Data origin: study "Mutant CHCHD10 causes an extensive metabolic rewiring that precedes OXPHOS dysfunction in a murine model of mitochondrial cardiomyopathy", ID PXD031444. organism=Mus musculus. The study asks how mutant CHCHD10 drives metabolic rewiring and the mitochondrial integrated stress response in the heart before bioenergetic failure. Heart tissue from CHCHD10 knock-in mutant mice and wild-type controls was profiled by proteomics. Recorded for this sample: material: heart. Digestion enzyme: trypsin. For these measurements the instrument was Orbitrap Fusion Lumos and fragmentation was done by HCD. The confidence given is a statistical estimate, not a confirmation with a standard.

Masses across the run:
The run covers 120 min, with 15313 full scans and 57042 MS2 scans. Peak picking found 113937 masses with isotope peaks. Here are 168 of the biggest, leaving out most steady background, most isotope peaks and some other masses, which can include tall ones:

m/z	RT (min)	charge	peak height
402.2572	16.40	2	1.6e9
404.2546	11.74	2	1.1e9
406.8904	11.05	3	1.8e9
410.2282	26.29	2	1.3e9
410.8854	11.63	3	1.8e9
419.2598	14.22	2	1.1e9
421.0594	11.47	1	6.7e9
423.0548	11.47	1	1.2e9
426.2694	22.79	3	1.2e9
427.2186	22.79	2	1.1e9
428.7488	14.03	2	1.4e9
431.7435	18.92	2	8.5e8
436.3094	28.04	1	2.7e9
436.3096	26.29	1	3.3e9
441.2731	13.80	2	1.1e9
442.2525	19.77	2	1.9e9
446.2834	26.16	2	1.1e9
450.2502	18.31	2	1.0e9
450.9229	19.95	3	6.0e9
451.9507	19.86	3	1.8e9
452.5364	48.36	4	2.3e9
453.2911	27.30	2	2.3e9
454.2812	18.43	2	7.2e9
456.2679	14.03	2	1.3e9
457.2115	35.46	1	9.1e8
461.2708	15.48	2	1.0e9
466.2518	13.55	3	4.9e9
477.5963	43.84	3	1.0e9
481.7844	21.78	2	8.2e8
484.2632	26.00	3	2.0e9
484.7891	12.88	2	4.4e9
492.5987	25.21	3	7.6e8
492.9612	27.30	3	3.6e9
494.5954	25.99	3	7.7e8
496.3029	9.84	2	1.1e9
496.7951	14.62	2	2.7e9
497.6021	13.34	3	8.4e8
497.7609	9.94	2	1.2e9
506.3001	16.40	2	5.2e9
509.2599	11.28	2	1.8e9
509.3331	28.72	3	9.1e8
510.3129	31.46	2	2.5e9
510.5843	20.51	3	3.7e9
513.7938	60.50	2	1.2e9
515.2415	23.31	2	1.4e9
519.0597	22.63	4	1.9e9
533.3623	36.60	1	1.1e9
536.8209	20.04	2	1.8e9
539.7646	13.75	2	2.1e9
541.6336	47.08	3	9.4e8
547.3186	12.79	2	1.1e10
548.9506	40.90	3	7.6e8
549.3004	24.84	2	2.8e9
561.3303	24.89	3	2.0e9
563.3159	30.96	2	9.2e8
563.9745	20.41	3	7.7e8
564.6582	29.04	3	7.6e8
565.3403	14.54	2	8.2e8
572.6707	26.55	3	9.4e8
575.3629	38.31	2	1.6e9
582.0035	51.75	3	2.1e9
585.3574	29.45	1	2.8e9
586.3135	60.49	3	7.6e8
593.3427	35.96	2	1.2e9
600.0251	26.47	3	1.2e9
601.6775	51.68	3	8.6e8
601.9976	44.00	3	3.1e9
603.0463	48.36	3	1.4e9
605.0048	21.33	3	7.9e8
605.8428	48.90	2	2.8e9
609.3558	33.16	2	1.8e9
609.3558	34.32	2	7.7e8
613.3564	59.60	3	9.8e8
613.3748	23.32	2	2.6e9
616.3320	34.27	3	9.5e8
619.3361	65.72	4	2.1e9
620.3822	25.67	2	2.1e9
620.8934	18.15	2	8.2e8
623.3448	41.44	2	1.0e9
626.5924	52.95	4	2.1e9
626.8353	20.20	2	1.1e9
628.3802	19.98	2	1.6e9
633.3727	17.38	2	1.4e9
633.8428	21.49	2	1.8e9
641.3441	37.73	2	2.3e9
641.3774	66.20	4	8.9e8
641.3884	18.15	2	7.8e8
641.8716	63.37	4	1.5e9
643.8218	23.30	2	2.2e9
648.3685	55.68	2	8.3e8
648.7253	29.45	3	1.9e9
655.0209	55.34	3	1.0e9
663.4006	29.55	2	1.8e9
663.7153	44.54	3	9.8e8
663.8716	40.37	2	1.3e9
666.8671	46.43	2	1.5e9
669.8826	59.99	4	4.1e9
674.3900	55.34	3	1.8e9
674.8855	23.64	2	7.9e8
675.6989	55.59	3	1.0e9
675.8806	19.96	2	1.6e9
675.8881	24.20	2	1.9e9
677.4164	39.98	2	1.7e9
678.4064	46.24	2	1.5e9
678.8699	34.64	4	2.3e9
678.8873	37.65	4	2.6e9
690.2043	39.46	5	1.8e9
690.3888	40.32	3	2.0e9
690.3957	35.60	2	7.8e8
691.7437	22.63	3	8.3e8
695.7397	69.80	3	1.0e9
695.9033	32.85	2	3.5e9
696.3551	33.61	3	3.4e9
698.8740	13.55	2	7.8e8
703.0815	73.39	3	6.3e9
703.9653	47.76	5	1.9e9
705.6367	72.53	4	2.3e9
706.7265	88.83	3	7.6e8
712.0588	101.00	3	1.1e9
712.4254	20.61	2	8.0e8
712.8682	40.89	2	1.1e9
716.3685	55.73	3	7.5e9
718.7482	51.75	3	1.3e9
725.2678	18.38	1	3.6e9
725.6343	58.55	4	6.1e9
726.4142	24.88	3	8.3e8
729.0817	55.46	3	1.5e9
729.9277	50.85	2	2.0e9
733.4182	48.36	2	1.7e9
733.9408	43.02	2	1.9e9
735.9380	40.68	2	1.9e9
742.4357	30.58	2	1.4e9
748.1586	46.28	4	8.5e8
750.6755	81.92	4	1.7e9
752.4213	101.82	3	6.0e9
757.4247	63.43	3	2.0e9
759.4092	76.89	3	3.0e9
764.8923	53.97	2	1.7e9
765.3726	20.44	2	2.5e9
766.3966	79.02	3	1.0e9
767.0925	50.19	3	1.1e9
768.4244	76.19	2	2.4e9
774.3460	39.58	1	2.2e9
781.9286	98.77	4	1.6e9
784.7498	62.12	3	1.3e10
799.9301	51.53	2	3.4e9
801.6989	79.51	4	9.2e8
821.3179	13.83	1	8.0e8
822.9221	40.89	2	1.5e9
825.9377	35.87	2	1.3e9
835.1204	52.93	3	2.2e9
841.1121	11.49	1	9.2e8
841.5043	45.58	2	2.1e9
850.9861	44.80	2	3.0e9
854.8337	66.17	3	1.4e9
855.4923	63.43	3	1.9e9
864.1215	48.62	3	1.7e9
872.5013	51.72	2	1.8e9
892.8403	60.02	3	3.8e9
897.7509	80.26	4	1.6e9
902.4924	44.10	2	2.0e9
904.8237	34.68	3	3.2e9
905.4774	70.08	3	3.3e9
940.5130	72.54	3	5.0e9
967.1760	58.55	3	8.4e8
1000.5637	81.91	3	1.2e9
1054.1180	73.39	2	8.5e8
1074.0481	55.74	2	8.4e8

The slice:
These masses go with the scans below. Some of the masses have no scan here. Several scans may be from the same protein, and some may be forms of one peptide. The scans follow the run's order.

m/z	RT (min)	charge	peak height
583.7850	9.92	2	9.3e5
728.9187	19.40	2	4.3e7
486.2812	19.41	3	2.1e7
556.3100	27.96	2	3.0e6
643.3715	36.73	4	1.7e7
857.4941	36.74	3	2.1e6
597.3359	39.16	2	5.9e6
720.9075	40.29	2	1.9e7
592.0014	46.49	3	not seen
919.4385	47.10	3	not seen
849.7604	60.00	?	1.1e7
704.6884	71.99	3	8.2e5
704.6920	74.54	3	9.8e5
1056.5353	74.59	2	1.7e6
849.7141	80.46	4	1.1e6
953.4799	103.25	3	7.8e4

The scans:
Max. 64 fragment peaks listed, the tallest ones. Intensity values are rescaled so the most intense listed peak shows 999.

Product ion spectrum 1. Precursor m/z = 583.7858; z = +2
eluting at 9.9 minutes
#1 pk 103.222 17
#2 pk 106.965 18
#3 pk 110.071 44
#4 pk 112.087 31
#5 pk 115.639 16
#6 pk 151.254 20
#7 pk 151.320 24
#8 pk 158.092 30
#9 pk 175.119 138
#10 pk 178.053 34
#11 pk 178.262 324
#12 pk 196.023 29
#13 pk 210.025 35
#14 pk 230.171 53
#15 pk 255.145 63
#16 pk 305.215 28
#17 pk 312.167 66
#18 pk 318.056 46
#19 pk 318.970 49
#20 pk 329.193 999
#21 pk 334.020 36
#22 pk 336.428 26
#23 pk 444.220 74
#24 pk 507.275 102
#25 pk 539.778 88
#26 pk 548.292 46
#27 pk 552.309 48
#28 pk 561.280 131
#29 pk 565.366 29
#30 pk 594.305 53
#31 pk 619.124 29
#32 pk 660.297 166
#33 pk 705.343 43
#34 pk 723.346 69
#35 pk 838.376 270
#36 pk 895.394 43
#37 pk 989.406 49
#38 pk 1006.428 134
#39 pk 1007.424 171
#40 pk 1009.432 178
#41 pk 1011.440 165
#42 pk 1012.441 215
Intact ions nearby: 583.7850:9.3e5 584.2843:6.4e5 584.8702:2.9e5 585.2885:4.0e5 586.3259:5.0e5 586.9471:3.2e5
Fragment annotation:
175.119: y1 +R
329.193: y3 +GP
444.220: y4 +D
660.297: y6 +SE
507.275: b2 +(tmtpro)-SD
594.305: b3 +S
723.346: b4 +E
838.376: b5 +D
895.394: b6 +G
158.092: y1-NH3
255.145: y2-NH3
312.167: y3-NH3
705.343: b4-H2O
112.087: immonium R-NH3
305.215: whole tag
Candidate: (tmtpro)-SDSEDGPR
Confidence: near certain
Next best: nothing close
From: Sodium channel protein type 5 subunit alpha (Scn5a, Q9JJV9)

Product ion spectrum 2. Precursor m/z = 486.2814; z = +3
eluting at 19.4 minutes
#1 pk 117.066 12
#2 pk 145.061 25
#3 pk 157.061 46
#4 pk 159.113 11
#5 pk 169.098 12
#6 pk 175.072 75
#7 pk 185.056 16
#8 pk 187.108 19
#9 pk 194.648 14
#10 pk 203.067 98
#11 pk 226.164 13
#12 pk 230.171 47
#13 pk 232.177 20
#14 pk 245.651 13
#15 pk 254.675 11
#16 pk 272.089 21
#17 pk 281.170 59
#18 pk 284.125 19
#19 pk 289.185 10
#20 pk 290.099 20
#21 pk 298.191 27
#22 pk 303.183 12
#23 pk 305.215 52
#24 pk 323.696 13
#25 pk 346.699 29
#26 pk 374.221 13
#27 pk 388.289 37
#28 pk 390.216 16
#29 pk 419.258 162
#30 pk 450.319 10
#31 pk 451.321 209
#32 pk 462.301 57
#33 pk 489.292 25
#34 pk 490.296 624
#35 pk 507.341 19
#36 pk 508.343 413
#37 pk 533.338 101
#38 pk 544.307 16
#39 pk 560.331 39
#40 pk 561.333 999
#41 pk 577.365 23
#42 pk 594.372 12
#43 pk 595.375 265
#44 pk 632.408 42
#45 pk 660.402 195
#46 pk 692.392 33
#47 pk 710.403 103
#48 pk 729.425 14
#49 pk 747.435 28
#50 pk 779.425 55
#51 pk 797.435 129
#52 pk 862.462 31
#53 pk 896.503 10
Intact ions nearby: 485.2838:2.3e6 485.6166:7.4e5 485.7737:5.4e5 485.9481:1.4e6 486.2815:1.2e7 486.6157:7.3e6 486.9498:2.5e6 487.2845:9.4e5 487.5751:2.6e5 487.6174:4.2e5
Fragment annotation:
451.321: y1 +K(tmtpro)
226.164: y1^2
508.343: y2 +G
254.675: y2^2
595.375: y3 +S
298.191: y3^2
710.403: y4 +D
797.435: y5 +S
896.503: y6 +V
419.258: b1 +(tmtpro)-N
490.296: b2 +A
561.333: b3 +A
660.402: b4 +V
747.435: b5 +S
862.462: b6 +D
577.365: y3-H2O
289.185: y3-H2O^2
692.392: y4-H2O
346.699: y4-H2O^2
779.425: y5-H2O
390.216: y5-H2O^2
544.307: b3-NH3
729.425: b5-H2O
462.301: a2
533.338: a3
632.408: a4
117.066: internal-SG-CO
145.061: internal-SG
159.113: internal-VS-CO
169.098: internal-VS-H2O
175.072: internal-SD-CO
185.056: internal-SD-H2O
187.108: internal-VS
203.067: internal-SD
272.089: internal-SDS-H2O
290.099: internal-SDS
305.215: whole tag
Candidate: (tmtpro)-NAAVSDSGK(tmtpro)
Confidence: near certain
Next best: nothing close
From: Titin (Ttn, A2ASS6)

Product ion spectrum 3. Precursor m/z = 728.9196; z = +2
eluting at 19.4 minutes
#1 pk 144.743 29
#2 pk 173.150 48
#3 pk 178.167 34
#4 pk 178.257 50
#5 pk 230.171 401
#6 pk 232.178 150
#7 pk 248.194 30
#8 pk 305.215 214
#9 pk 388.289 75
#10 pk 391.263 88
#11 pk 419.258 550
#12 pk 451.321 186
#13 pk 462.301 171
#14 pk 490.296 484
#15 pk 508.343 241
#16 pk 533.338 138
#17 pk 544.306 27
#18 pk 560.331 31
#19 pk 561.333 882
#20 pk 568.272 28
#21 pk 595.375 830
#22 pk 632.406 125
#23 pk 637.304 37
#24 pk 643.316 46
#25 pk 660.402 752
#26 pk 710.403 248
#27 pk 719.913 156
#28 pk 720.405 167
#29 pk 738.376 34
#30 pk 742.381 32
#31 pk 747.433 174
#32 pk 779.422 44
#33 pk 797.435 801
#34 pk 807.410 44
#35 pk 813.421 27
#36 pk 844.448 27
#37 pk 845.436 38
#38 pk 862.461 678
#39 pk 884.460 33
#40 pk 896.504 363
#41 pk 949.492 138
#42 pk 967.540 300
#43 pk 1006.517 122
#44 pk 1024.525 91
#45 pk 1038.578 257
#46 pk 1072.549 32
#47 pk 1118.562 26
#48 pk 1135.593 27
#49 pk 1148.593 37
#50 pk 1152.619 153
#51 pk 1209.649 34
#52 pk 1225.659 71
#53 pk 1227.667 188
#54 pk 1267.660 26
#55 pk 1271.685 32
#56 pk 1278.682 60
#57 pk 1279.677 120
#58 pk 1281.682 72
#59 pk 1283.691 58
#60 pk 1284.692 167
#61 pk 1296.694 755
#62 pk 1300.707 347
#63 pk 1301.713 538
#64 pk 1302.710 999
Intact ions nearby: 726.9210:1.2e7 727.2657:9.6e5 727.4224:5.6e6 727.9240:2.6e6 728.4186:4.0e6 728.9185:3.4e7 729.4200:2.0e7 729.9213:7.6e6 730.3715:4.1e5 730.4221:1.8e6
The same neutral mass as scan 2, at another charge and at about the same time. The peaks in common include scan 2's b5, b6, y1, y2, y3, y4, y5 and y6.
Fragment annotation:
451.321: y1 +K(tmtpro)
508.343: y2 +G
595.375: y3 +S
710.403: y4 +D
797.435: y5 +S
896.504: y6 +V
967.540: y7 +A
1038.578: y8 +A
419.258: b1 +(tmtpro)-N
490.296: b2 +A
561.333: b3 +A
660.402: b4 +V
747.433: b5 +S
862.461: b6 +D
949.492: b7 +S
1006.517: b8 +G
779.422: y5-H2O
544.306: b3-NH3
844.448: b6-H2O
845.436: b6-NH3
391.263: a1
462.301: a2
533.338: a3
632.406: a4
719.913: parent-H2O^2
720.405: parent-NH3^2
305.215: whole tag
Candidate: (tmtpro)-NAAVSDSGK(tmtpro)
Confidence: near certain
Next best: nothing close
From: Titin (Ttn, A2ASS6)

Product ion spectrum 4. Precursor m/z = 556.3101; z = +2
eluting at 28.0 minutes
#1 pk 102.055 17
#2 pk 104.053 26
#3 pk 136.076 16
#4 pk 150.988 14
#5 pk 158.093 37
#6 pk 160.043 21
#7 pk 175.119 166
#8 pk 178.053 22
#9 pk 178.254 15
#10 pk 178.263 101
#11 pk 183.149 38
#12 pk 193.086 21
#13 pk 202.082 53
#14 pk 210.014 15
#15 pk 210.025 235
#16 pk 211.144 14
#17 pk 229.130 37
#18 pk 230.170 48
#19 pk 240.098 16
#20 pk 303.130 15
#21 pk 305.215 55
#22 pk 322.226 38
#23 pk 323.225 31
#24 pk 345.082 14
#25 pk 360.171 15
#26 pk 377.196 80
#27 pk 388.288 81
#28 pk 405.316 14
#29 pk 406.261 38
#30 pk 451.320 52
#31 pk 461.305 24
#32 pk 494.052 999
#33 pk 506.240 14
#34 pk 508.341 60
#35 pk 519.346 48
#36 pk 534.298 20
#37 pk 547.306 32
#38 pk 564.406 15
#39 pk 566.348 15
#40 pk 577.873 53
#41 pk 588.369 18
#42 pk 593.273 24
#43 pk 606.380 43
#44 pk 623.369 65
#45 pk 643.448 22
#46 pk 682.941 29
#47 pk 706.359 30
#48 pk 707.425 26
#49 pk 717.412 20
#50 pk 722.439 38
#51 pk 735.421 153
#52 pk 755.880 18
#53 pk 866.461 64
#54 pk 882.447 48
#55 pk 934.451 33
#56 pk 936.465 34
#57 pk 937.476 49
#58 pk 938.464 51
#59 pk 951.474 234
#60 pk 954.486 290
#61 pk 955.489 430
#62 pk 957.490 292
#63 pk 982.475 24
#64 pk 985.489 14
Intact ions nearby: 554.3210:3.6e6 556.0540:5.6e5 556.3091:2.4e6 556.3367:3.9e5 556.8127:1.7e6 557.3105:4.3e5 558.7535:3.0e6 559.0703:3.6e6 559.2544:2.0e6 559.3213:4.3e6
Fragment annotation:
175.119: y1 +R
377.196: y3 +MA
506.240: y4 +E
593.273: y5 +S
706.359: y6 +I
406.261: b1 +(tmtpro)-T
519.346: b2 +I
606.380: b3 +S
735.421: b4 +E
866.461: b5 +M
158.093: y1-NH3
229.130: y2-NH3
360.171: y3-NH3
588.369: b3-H2O
717.412: b4-H2O
707.425: a4
547.306: parent-H2O^2
102.055: immonium E
104.053: immonium M
305.215: whole tag
Candidate: (tmtpro)-TISEMAR
Confidence: near certain
Next best: nothing close
From: Metalloreductase STEAP3 (Steap3, Q8CI59)

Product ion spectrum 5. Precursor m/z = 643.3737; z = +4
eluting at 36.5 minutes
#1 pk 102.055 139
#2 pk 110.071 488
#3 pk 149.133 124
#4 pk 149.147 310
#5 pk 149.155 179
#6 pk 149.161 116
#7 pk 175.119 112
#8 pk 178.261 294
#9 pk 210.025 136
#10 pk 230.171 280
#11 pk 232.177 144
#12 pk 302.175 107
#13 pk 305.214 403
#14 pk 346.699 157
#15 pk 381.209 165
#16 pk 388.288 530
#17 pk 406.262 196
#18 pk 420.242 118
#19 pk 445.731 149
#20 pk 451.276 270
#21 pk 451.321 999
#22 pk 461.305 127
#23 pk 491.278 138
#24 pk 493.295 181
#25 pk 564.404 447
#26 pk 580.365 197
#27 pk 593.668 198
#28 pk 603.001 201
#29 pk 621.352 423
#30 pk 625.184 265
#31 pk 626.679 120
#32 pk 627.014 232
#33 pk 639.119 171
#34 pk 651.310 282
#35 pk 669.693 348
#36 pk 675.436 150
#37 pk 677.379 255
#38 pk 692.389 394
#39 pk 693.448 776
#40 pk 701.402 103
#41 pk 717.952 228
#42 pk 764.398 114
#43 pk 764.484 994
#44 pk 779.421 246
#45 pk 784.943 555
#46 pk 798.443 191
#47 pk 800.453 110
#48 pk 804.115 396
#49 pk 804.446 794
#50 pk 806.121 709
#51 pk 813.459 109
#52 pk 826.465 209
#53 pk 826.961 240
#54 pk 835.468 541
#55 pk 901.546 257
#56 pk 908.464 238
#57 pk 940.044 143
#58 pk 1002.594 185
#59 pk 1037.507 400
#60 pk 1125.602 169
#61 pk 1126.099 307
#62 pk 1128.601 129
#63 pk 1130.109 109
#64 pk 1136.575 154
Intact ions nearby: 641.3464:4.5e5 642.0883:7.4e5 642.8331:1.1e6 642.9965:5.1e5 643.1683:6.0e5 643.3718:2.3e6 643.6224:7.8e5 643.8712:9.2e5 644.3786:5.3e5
Fragment annotation:
451.321: y1 +K(tmtpro)
564.404: y2 +I
693.448: y3 +E
764.484: y4 +A
901.546: y5 +H
451.276: y5^2
1002.594: y6 +T
717.952: y7^2 +K(tmtpro)
940.044: y11^2
406.262: b1 +(tmtpro)-T
493.295: b2 +S
621.352: b3 +Q
692.389: b4 +A
779.421: b5 +S
908.464: b6 +E
1037.507: b7 +E
1136.575: b8 +V
784.943: b9^2 +K(tmtpro)
835.468: b10^2 +T
603.001: b11^3 +H
626.679: b12^3 +A
669.693: b13^3 +E
675.436: y3-H2O
826.465: b10-H2O^2
826.961: b10-NH3^2
639.119: parent-NH3^4
102.055: immonium E
110.071: immonium H
305.214: whole tag
627.014: b12^3 isotope
Candidate: (tmtpro)-TSQASEEVK(tmtpro)THAEIK(tmtpro)
Confidence: near certain
Next best: nothing close
From: Titin (Ttn, A2ASS6)

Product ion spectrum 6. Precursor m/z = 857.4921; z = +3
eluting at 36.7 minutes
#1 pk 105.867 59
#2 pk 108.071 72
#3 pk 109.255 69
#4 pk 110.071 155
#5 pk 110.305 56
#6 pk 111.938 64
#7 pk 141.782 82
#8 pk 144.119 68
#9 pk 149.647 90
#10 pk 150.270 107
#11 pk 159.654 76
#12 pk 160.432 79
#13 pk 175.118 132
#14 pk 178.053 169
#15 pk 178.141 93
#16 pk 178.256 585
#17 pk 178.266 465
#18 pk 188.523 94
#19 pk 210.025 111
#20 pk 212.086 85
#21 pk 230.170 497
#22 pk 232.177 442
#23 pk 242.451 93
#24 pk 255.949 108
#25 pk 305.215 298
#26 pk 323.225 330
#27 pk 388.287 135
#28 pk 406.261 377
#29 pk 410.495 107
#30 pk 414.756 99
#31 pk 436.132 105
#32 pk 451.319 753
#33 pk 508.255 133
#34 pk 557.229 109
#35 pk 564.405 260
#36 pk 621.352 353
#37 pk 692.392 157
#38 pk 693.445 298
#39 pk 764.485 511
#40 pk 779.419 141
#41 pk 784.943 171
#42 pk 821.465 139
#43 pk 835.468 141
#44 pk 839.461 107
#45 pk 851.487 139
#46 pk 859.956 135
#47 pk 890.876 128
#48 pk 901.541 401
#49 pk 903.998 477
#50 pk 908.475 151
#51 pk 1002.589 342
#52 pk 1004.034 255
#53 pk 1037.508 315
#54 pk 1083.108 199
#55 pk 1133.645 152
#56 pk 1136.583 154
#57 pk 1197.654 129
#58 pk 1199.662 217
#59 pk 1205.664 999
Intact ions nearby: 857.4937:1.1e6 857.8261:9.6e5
Same neutral mass as scan 5, at another charge and at about the same time. The peaks in common include scan 5's b9^2, b10^2, y1, y2, y3, y4, y5 and y6.
Fragment annotation:
451.319: y1 +K(tmtpro)
564.405: y2 +I
693.445: y3 +E
764.485: y4 +A
901.541: y5 +H
1002.589: y6 +T
1083.108: y14^2
406.261: b1 +(tmtpro)-T
621.352: b3 +SQ
692.392: b4 +A
779.419: b5 +S
908.475: b6 +E
1037.508: b7 +E
1136.583: b8 +V
784.943: b9^2 +K(tmtpro)
835.468: b10^2 +T
903.998: b11^2 +H
1004.034: b13^2 +AE
851.487: parent-H2O^3
110.071: immonium H
305.215: whole tag
Candidate: (tmtpro)-TSQASEEVK(tmtpro)THAEIK(tmtpro)
Confidence: near certain
Next best: nothing close
From: Titin (Ttn, A2ASS6)

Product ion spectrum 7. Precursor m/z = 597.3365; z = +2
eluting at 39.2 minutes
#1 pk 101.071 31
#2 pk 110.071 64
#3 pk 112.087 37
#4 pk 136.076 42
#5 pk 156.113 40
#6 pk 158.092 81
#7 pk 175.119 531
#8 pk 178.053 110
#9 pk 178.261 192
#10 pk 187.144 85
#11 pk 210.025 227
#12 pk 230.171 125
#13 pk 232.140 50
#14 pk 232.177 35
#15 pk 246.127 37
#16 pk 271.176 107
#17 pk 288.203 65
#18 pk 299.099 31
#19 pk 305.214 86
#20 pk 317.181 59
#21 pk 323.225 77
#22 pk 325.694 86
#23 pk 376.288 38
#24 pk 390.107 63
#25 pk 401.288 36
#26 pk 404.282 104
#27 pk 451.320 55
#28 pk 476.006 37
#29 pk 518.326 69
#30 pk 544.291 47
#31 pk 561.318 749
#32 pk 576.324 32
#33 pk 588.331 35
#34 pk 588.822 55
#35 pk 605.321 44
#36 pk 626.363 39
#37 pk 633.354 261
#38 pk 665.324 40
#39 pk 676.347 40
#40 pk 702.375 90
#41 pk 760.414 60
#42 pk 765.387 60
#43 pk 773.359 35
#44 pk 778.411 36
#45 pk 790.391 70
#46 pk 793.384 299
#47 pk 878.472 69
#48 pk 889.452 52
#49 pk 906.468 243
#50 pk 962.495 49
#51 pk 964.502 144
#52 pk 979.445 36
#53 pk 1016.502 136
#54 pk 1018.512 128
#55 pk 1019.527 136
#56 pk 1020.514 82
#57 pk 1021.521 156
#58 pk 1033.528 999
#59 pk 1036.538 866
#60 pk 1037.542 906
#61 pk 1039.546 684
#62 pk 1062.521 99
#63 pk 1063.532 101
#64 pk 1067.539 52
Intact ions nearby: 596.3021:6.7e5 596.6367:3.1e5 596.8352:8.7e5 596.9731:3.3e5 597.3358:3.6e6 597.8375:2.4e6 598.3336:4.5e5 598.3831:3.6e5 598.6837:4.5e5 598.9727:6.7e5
Fragment annotation:
175.119: y1 +R
288.203: y2 +L
401.288: y3 +I
561.318: y4 +C(cam)
676.347: y5 +D
790.391: y6 +N
404.282: b1 +(tmtpro)-V
518.326: b2 +N
633.354: b3 +D
793.384: b4 +C(cam)
906.468: b5 +I
158.092: y1-NH3
271.176: y2-NH3
544.291: y4-NH3
773.359: y6-NH3
376.288: a1
765.387: a4
878.472: a5
588.331: parent-H2O^2
588.822: parent-NH3^2
390.107: internal-NDC(cam)
112.087: immonium R-NH3
305.214: whole tag
Candidate: (tmtpro)-VNDC(cam)ILR
Confidence: near certain
Next best: nothing close
From: Disks large homolog 2 (Dlg2, Q91XM9) (or a close relative)

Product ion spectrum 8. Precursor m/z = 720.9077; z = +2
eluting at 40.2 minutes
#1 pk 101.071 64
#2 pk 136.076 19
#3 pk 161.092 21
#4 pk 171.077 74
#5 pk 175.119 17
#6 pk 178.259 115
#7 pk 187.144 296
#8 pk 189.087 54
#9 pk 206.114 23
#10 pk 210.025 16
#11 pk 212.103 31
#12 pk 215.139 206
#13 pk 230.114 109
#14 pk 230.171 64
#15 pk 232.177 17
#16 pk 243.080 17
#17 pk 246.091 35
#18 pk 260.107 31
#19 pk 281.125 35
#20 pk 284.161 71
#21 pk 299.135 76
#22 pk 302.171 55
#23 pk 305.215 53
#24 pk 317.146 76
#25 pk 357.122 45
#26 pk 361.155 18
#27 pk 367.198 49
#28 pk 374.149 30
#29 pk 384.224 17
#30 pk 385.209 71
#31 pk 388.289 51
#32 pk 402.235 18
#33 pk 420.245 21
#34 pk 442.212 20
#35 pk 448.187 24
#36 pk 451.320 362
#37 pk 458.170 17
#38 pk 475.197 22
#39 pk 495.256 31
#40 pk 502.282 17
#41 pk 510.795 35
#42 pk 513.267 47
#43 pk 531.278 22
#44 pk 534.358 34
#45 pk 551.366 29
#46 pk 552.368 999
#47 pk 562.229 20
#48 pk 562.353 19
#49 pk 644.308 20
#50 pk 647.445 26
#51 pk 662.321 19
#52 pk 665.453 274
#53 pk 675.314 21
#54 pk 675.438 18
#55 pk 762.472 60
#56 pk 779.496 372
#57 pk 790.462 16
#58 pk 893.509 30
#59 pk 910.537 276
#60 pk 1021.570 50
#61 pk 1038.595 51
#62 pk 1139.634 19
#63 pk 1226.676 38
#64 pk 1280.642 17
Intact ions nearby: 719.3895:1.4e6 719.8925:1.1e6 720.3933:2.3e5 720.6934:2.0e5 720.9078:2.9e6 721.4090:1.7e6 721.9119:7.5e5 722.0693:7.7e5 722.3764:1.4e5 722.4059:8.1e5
Fragment annotation:
451.320: y1 +K(tmtpro)
552.368: y2 +T
665.453: y3 +I
779.496: y4 +N
910.537: y5 +M
1038.595: y6 +Q
1139.634: y7 +T
1226.676: y8 +S
215.139: b2 +TL
302.171: b3 +S
531.278: b5 +TQ
662.321: b6 +M
534.358: y2-H2O
647.445: y3-H2O
762.472: y4-NH3
893.509: y5-NH3
1021.570: y6-NH3
510.795: y6-H2O^2
284.161: b3-H2O
385.209: b4-H2O
513.267: b5-H2O
644.308: b6-H2O
187.144: a2
161.092: internal-ST-CO
171.077: internal-ST-H2O
189.087: internal-ST
212.103: internal-TQ-H2O
230.114: internal-TQ
246.091: internal-MN
260.107: internal-QM
299.135: internal-STQ-H2O
317.146: internal-STQ
361.155: internal-TQM
374.149: internal-QMN
448.187: internal-STQM
475.197: internal-TQMN
101.071: immonium Q
305.215: whole tag
Candidate: TLSTQMNITK(tmtpro)
Confidence: near certain
Next best: nothing close
From: Titin (Ttn, A2ASS6)

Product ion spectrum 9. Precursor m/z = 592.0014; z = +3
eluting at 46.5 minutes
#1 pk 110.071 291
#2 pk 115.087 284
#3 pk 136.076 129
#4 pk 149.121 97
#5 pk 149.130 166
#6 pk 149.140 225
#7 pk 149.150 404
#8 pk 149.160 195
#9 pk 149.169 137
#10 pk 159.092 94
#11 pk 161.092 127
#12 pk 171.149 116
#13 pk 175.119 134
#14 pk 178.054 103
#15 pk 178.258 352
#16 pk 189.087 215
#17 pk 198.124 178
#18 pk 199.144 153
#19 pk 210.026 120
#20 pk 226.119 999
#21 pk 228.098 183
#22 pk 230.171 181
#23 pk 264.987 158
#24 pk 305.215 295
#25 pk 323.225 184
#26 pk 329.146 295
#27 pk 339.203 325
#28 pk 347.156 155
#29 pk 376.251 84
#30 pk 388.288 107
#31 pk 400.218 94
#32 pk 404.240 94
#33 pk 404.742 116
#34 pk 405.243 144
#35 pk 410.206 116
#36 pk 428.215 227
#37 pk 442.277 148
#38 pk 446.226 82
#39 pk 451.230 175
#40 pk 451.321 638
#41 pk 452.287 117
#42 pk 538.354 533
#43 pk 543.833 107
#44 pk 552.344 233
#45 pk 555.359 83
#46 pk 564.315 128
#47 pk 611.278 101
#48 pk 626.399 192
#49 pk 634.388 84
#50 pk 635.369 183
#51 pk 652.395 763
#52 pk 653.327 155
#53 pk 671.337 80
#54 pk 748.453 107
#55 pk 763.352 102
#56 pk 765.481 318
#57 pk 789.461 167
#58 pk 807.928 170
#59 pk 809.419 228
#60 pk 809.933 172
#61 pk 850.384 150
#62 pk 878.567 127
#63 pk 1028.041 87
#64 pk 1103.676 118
Fragment annotation:
451.321: y1 +K(tmtpro)
538.354: y2 +S
652.395: y3 +N
765.481: y4 +L
878.567: y5 +L
1103.676: y7 +PQ
552.344: y7^2
189.087: b2 +TS
347.156: b4 +GT
446.226: b5 +V
671.337: b7 +PQ
634.388: y3-H2O
635.369: y3-NH3
748.453: y4-NH3
543.833: y7-NH3^2
228.098: b3-H2O
329.146: b4-H2O
428.215: b5-H2O
653.327: b7-H2O
161.092: a2
339.203: internal-PQL
451.230: internal-PQPQ
452.287: internal-PQLL
564.315: internal-PQPQL
305.215: whole tag
Candidate: TSGTVPQPQLLNSK(tmtpro)
Confidence: very likely
Next best: nothing close
From: Probable leucine--tRNA ligase, mitochondrial (Lars2, Q8VDC0)

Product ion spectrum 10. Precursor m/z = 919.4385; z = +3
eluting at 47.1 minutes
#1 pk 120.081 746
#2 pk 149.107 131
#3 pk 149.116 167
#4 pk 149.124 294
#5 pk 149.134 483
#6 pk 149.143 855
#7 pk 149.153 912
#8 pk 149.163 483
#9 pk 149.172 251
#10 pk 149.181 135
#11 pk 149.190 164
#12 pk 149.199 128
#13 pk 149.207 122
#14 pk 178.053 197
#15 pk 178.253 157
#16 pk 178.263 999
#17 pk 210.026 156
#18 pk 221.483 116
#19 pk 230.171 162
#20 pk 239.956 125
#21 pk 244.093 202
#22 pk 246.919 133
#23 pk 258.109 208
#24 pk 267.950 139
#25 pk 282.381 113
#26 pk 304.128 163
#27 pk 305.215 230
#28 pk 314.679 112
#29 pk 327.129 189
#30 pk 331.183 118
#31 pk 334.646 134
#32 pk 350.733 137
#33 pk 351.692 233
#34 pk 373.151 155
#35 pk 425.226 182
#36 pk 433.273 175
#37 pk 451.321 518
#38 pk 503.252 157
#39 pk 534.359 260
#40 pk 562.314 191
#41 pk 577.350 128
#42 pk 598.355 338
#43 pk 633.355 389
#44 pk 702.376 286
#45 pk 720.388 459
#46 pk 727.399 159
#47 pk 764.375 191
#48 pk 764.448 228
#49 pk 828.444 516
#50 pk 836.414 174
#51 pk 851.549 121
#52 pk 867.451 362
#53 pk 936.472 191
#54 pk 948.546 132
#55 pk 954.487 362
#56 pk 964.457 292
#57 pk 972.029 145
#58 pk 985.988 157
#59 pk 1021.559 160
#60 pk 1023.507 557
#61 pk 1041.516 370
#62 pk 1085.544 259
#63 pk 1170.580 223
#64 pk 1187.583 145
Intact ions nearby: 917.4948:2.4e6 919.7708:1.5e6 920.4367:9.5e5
Fragment annotation:
451.321: y1 +K(tmtpro)
598.355: y2 +M(ox)
727.399: y3 +E
828.444: y4 +T
433.273: b1 +(tmtpro)-Q
562.314: b2 +E
633.355: b3 +A
720.388: b4 +S
867.451: b5 +F
954.487: b6 +S
1041.516: b7 +S
534.359: y2-CH4SO
764.448: y4-CH4SO
1085.544: y7-CH4SO
702.376: b4-H2O
936.472: b6-H2O
1023.507: b7-H2O
1170.580: b8-H2O
120.081: immonium F
305.215: whole tag
Candidate: (tmtpro)-QEASFSSFSSSSASSM(ox)TEM(ox)K(tmtpro)
Confidence: near certain
Next best: nothing close
From: Titin (Ttn, A2ASS6)

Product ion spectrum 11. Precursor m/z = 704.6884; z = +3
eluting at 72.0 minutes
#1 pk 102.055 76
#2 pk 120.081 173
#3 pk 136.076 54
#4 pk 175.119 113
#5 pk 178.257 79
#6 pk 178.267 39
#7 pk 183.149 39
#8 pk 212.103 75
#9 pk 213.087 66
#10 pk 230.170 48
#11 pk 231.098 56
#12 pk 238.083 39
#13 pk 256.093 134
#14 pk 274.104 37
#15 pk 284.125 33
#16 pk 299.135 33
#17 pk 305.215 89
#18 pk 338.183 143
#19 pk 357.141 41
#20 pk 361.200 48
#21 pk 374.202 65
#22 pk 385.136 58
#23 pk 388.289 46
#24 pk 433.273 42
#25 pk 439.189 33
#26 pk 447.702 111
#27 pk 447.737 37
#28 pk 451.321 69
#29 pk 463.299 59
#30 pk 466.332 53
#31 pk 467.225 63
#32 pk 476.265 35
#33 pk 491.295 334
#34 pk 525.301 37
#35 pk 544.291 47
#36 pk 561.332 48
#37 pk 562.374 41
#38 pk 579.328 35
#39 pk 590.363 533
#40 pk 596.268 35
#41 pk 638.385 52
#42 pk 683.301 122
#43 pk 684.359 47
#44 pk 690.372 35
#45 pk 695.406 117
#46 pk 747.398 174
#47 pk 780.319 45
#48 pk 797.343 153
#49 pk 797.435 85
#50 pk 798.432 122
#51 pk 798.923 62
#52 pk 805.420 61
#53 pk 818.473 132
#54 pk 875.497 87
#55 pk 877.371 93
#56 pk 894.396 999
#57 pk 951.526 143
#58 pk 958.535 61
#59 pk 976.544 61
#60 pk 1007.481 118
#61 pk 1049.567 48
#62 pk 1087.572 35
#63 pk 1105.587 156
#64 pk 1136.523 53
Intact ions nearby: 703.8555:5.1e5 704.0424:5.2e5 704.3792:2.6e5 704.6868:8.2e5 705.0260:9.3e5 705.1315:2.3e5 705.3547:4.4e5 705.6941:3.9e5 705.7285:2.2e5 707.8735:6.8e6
Fragment annotation:
175.119: y1 +R
338.183: y2 +Y
467.225: y3 +E
596.268: y4 +E
683.301: y5 +S
797.343: y6 +N
894.396: y7 +P
447.702: y7^2
1007.481: y8 +L
1136.523: y9 +E
491.295: b1 +(tmtpro)-W
590.363: b2 +V
818.473: b4 +LN(deam)
875.497: b5 +G
976.544: b6 +T
1105.587: b7 +E
780.319: y6-NH3
877.371: y7-NH3
439.189: y7-NH3^2
958.535: b6-H2O
1087.572: b7-H2O
463.299: a1
562.374: a2
212.103: internal-PN
213.087: internal-TE-H2O
231.098: internal-TE
256.093: internal-N(deam)GT-H2O
274.104: internal-N(deam)GT
299.135: internal-PNS
102.055: immonium E
136.076: immonium Y
305.215: whole tag
Candidate: (tmtpro)-WVLN(deam)GTELPNSEEYR
Confidence: near certain
Next best: nothing close
From: Titin (Ttn, A2ASS6)

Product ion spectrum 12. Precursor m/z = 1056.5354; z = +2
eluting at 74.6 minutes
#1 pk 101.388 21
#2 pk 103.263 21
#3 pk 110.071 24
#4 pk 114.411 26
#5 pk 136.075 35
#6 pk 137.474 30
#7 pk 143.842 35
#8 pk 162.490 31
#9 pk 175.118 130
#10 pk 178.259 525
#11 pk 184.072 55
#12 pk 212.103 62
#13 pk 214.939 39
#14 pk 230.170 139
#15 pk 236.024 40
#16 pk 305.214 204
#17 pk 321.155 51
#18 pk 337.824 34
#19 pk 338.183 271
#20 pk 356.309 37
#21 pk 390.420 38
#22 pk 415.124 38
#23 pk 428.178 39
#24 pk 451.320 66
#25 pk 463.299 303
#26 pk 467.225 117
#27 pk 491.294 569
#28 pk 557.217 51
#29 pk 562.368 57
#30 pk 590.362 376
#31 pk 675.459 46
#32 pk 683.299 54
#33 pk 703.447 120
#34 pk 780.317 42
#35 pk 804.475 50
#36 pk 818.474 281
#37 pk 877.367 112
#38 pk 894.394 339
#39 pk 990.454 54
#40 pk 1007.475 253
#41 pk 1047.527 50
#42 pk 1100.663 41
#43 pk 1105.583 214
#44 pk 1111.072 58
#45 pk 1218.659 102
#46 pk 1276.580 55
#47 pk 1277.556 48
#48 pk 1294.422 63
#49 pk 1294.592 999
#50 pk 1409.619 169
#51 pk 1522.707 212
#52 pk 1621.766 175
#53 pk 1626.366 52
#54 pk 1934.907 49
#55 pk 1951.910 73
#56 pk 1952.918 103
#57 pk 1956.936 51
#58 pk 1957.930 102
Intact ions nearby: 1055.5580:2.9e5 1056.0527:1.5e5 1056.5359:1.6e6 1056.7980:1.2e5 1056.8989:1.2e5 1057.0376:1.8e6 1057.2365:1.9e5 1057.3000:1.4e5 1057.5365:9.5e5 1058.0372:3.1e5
Same neutral mass as scan 11, at another charge, but 3 min later. Shared peaks include scan 11's b4, b7, y1, y2, y3, y5, y7 and y8.
Fragment annotation:
175.118: y1 +R
338.183: y2 +Y
467.225: y3 +E
683.299: y5 +SE
894.394: y7 +PN
1007.475: y8 +L
1294.592: y11 +GTE
1409.619: y12 +N(deam)
1522.707: y13 +L
1621.766: y14 +V
491.294: b1 +(tmtpro)-W
590.362: b2 +V
703.447: b3 +L
818.474: b4 +N(deam)
1105.583: b7 +GTE
1218.659: b8 +L
321.155: y2-NH3
780.317: y6-NH3
877.367: y7-NH3
990.454: y8-NH3
1276.580: y11-H2O
1277.556: y11-NH3
463.299: a1
562.368: a2
1047.527: parent-H2O^2
212.103: internal-PN
428.178: internal-PNSE
557.217: internal-PNSEE
136.075: immonium Y
305.214: whole tag
Candidate: (tmtpro)-WVLN(deam)GTELPNSEEYR
Confidence: near certain
Next best: nothing close
From: Titin (Ttn, A2ASS6)

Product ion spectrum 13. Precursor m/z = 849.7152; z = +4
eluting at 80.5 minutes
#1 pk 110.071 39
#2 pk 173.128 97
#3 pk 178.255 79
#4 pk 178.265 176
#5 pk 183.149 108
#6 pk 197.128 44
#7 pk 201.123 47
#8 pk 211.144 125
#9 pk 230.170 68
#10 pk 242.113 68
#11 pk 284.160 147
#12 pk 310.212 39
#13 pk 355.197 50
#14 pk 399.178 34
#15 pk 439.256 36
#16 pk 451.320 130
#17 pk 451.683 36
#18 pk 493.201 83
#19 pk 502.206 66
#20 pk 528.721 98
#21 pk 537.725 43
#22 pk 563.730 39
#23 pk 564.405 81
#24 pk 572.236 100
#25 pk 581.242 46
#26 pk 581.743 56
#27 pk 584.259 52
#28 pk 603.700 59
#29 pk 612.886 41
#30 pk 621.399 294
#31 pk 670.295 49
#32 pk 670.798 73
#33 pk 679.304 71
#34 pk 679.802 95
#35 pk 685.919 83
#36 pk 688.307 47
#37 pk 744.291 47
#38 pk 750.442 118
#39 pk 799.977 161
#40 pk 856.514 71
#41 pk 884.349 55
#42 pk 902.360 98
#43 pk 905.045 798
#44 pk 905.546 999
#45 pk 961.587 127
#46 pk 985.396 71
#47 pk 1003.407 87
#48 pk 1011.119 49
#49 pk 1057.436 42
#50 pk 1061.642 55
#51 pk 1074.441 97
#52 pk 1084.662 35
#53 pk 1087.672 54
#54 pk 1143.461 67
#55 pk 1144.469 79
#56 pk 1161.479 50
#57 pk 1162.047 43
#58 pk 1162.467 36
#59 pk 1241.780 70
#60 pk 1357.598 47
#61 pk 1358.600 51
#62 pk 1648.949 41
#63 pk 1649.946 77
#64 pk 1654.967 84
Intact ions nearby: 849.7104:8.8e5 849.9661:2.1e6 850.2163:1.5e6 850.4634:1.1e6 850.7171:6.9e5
Fragment annotation:
451.320: y1 +K(tmtpro)
564.405: y2 +L
1241.780: y8
621.399: y8^2
685.919: y9^2 +E
750.442: y10^2 +E
799.977: y11^2 +V
856.514: y12^2 +L
905.045: y13^2 +P
603.700: y13^3
961.587: y14^2 +L
1011.119: y15^2 +V
1061.642: y16^2 +T
399.178: b3 +NFH
584.259: b5 +GQ
744.291: b6 +C(cam)
902.360: b8 +SA
451.683: b8^2
1003.407: b9 +T
502.206: b9^2
1074.441: b10 +A
537.725: b10^2
1161.479: b11 +S
581.242: b11^2
688.307: b13^2 +LT
612.886: y8-NH3^2
884.349: b8-H2O
985.396: b9-H2O
493.201: b9-H2O^2
528.721: b10-H2O^2
1143.461: b11-H2O
572.236: b11-H2O^2
1357.598: b13-H2O
679.304: b13-H2O^2
173.128: internal-SL-CO
183.149: internal-LP-CO
201.123: internal-SL
211.144: internal-LP
310.212: internal-VLP
439.256: internal-PLVE
110.071: immonium H
581.743: b11^2 isotope
679.802: b13-H2O^2 isotope
905.546: y13^2 isotope
1144.469: b11-H2O isotope
1358.600: b13-H2O isotope
Candidate: NFHGQC(cam)SATASLTVLPLVEEPPREVVLK(tmtpro)
Confidence: near certain
Next best: nothing close
From: Titin (Ttn, A2ASS6)

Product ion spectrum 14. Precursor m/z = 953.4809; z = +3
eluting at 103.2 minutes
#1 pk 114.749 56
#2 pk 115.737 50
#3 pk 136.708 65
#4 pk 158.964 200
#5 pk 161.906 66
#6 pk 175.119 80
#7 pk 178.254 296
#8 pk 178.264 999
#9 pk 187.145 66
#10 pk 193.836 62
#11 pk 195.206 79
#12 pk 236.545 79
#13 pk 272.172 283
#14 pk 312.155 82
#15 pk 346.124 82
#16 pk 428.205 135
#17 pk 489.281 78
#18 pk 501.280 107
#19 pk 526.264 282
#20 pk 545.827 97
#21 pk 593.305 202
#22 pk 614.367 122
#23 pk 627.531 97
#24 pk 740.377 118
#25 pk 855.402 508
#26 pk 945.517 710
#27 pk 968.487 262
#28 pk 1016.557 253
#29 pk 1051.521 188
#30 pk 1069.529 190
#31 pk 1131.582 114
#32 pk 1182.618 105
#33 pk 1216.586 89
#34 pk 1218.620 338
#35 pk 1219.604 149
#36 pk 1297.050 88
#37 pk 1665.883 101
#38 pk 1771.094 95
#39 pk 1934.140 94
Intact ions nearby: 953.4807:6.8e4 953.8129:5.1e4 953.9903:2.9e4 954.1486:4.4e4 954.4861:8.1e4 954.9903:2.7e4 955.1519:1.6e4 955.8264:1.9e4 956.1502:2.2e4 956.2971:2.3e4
Fragment annotation:
175.119: y1 +R
272.172: y2 +P
501.280: y4 +TQ
614.367: y5 +I
945.517: y8 +PSF
1016.557: y9 +A
1131.582: y10 +D
1218.620: y11 +S
593.305: b2 +(tmtpro)-C(cam)Q
740.377: b3 +F
855.402: b4 +D
968.487: b5 +L
1069.529: b6 +T
1182.618: b7 +L
1051.521: b6-H2O
346.124: internal-SEE
Candidate: (tmtpro)-C(cam)QFDLTLSEELSDAPSFITQPR
Confidence: near certain
Next best: nothing close
From: Titin (Ttn, A2ASS6)

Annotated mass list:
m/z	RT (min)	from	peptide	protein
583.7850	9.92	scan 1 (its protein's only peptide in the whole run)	(tmtpro)-SDSEDGPR	Scn5a (rests on one peptide)
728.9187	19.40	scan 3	(tmtpro)-NAAVSDSGK(tmtpro)	Ttn
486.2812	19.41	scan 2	(tmtpro)-NAAVSDSGK(tmtpro)	Ttn
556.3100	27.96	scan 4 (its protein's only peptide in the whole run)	(tmtpro)-TISEMAR	Steap3 (rests on one peptide)
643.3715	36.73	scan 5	(tmtpro)-TSQASEEVK(tmtpro)THAEIK(tmtpro)	Ttn
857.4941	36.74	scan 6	(tmtpro)-TSQASEEVK(tmtpro)THAEIK(tmtpro)	Ttn
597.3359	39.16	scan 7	(tmtpro)-VNDC(cam)ILR	Dlg2 (or a close relative)
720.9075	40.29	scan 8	TLSTQMNITK(tmtpro)	Ttn
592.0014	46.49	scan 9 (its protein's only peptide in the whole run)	TSGTVPQPQLLNSK(tmtpro)	Lars2 (rests on one peptide)
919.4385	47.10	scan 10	(tmtpro)-QEASFSSFSSSSASSM(ox)TEM(ox)K(tmtpro)	Ttn
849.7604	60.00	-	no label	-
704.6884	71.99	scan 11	(tmtpro)-WVLN(deam)GTELPNSEEYR	Ttn
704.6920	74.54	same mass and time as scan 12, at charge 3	(tmtpro)-WVLN(deam)GTELPNSEEYR	Ttn
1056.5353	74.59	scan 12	(tmtpro)-WVLN(deam)GTELPNSEEYR	Ttn
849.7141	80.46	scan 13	NFHGQC(cam)SATASLTVLPLVEEPPREVVLK(tmtpro)	Ttn
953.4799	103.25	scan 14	(tmtpro)-C(cam)QFDLTLSEELSDAPSFITQPR	Ttn

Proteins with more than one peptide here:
- Scans 2, 3, 5, 6, 8, 10, 11, 12, 13 and 14: 7 peptides of Titin (Ttn, A2ASS6). These scans cover residues 34817-34841, 34859-34873, 34909-34930, 34984-34992, 34999-35026 and 35049-35068 of its 35213 residues.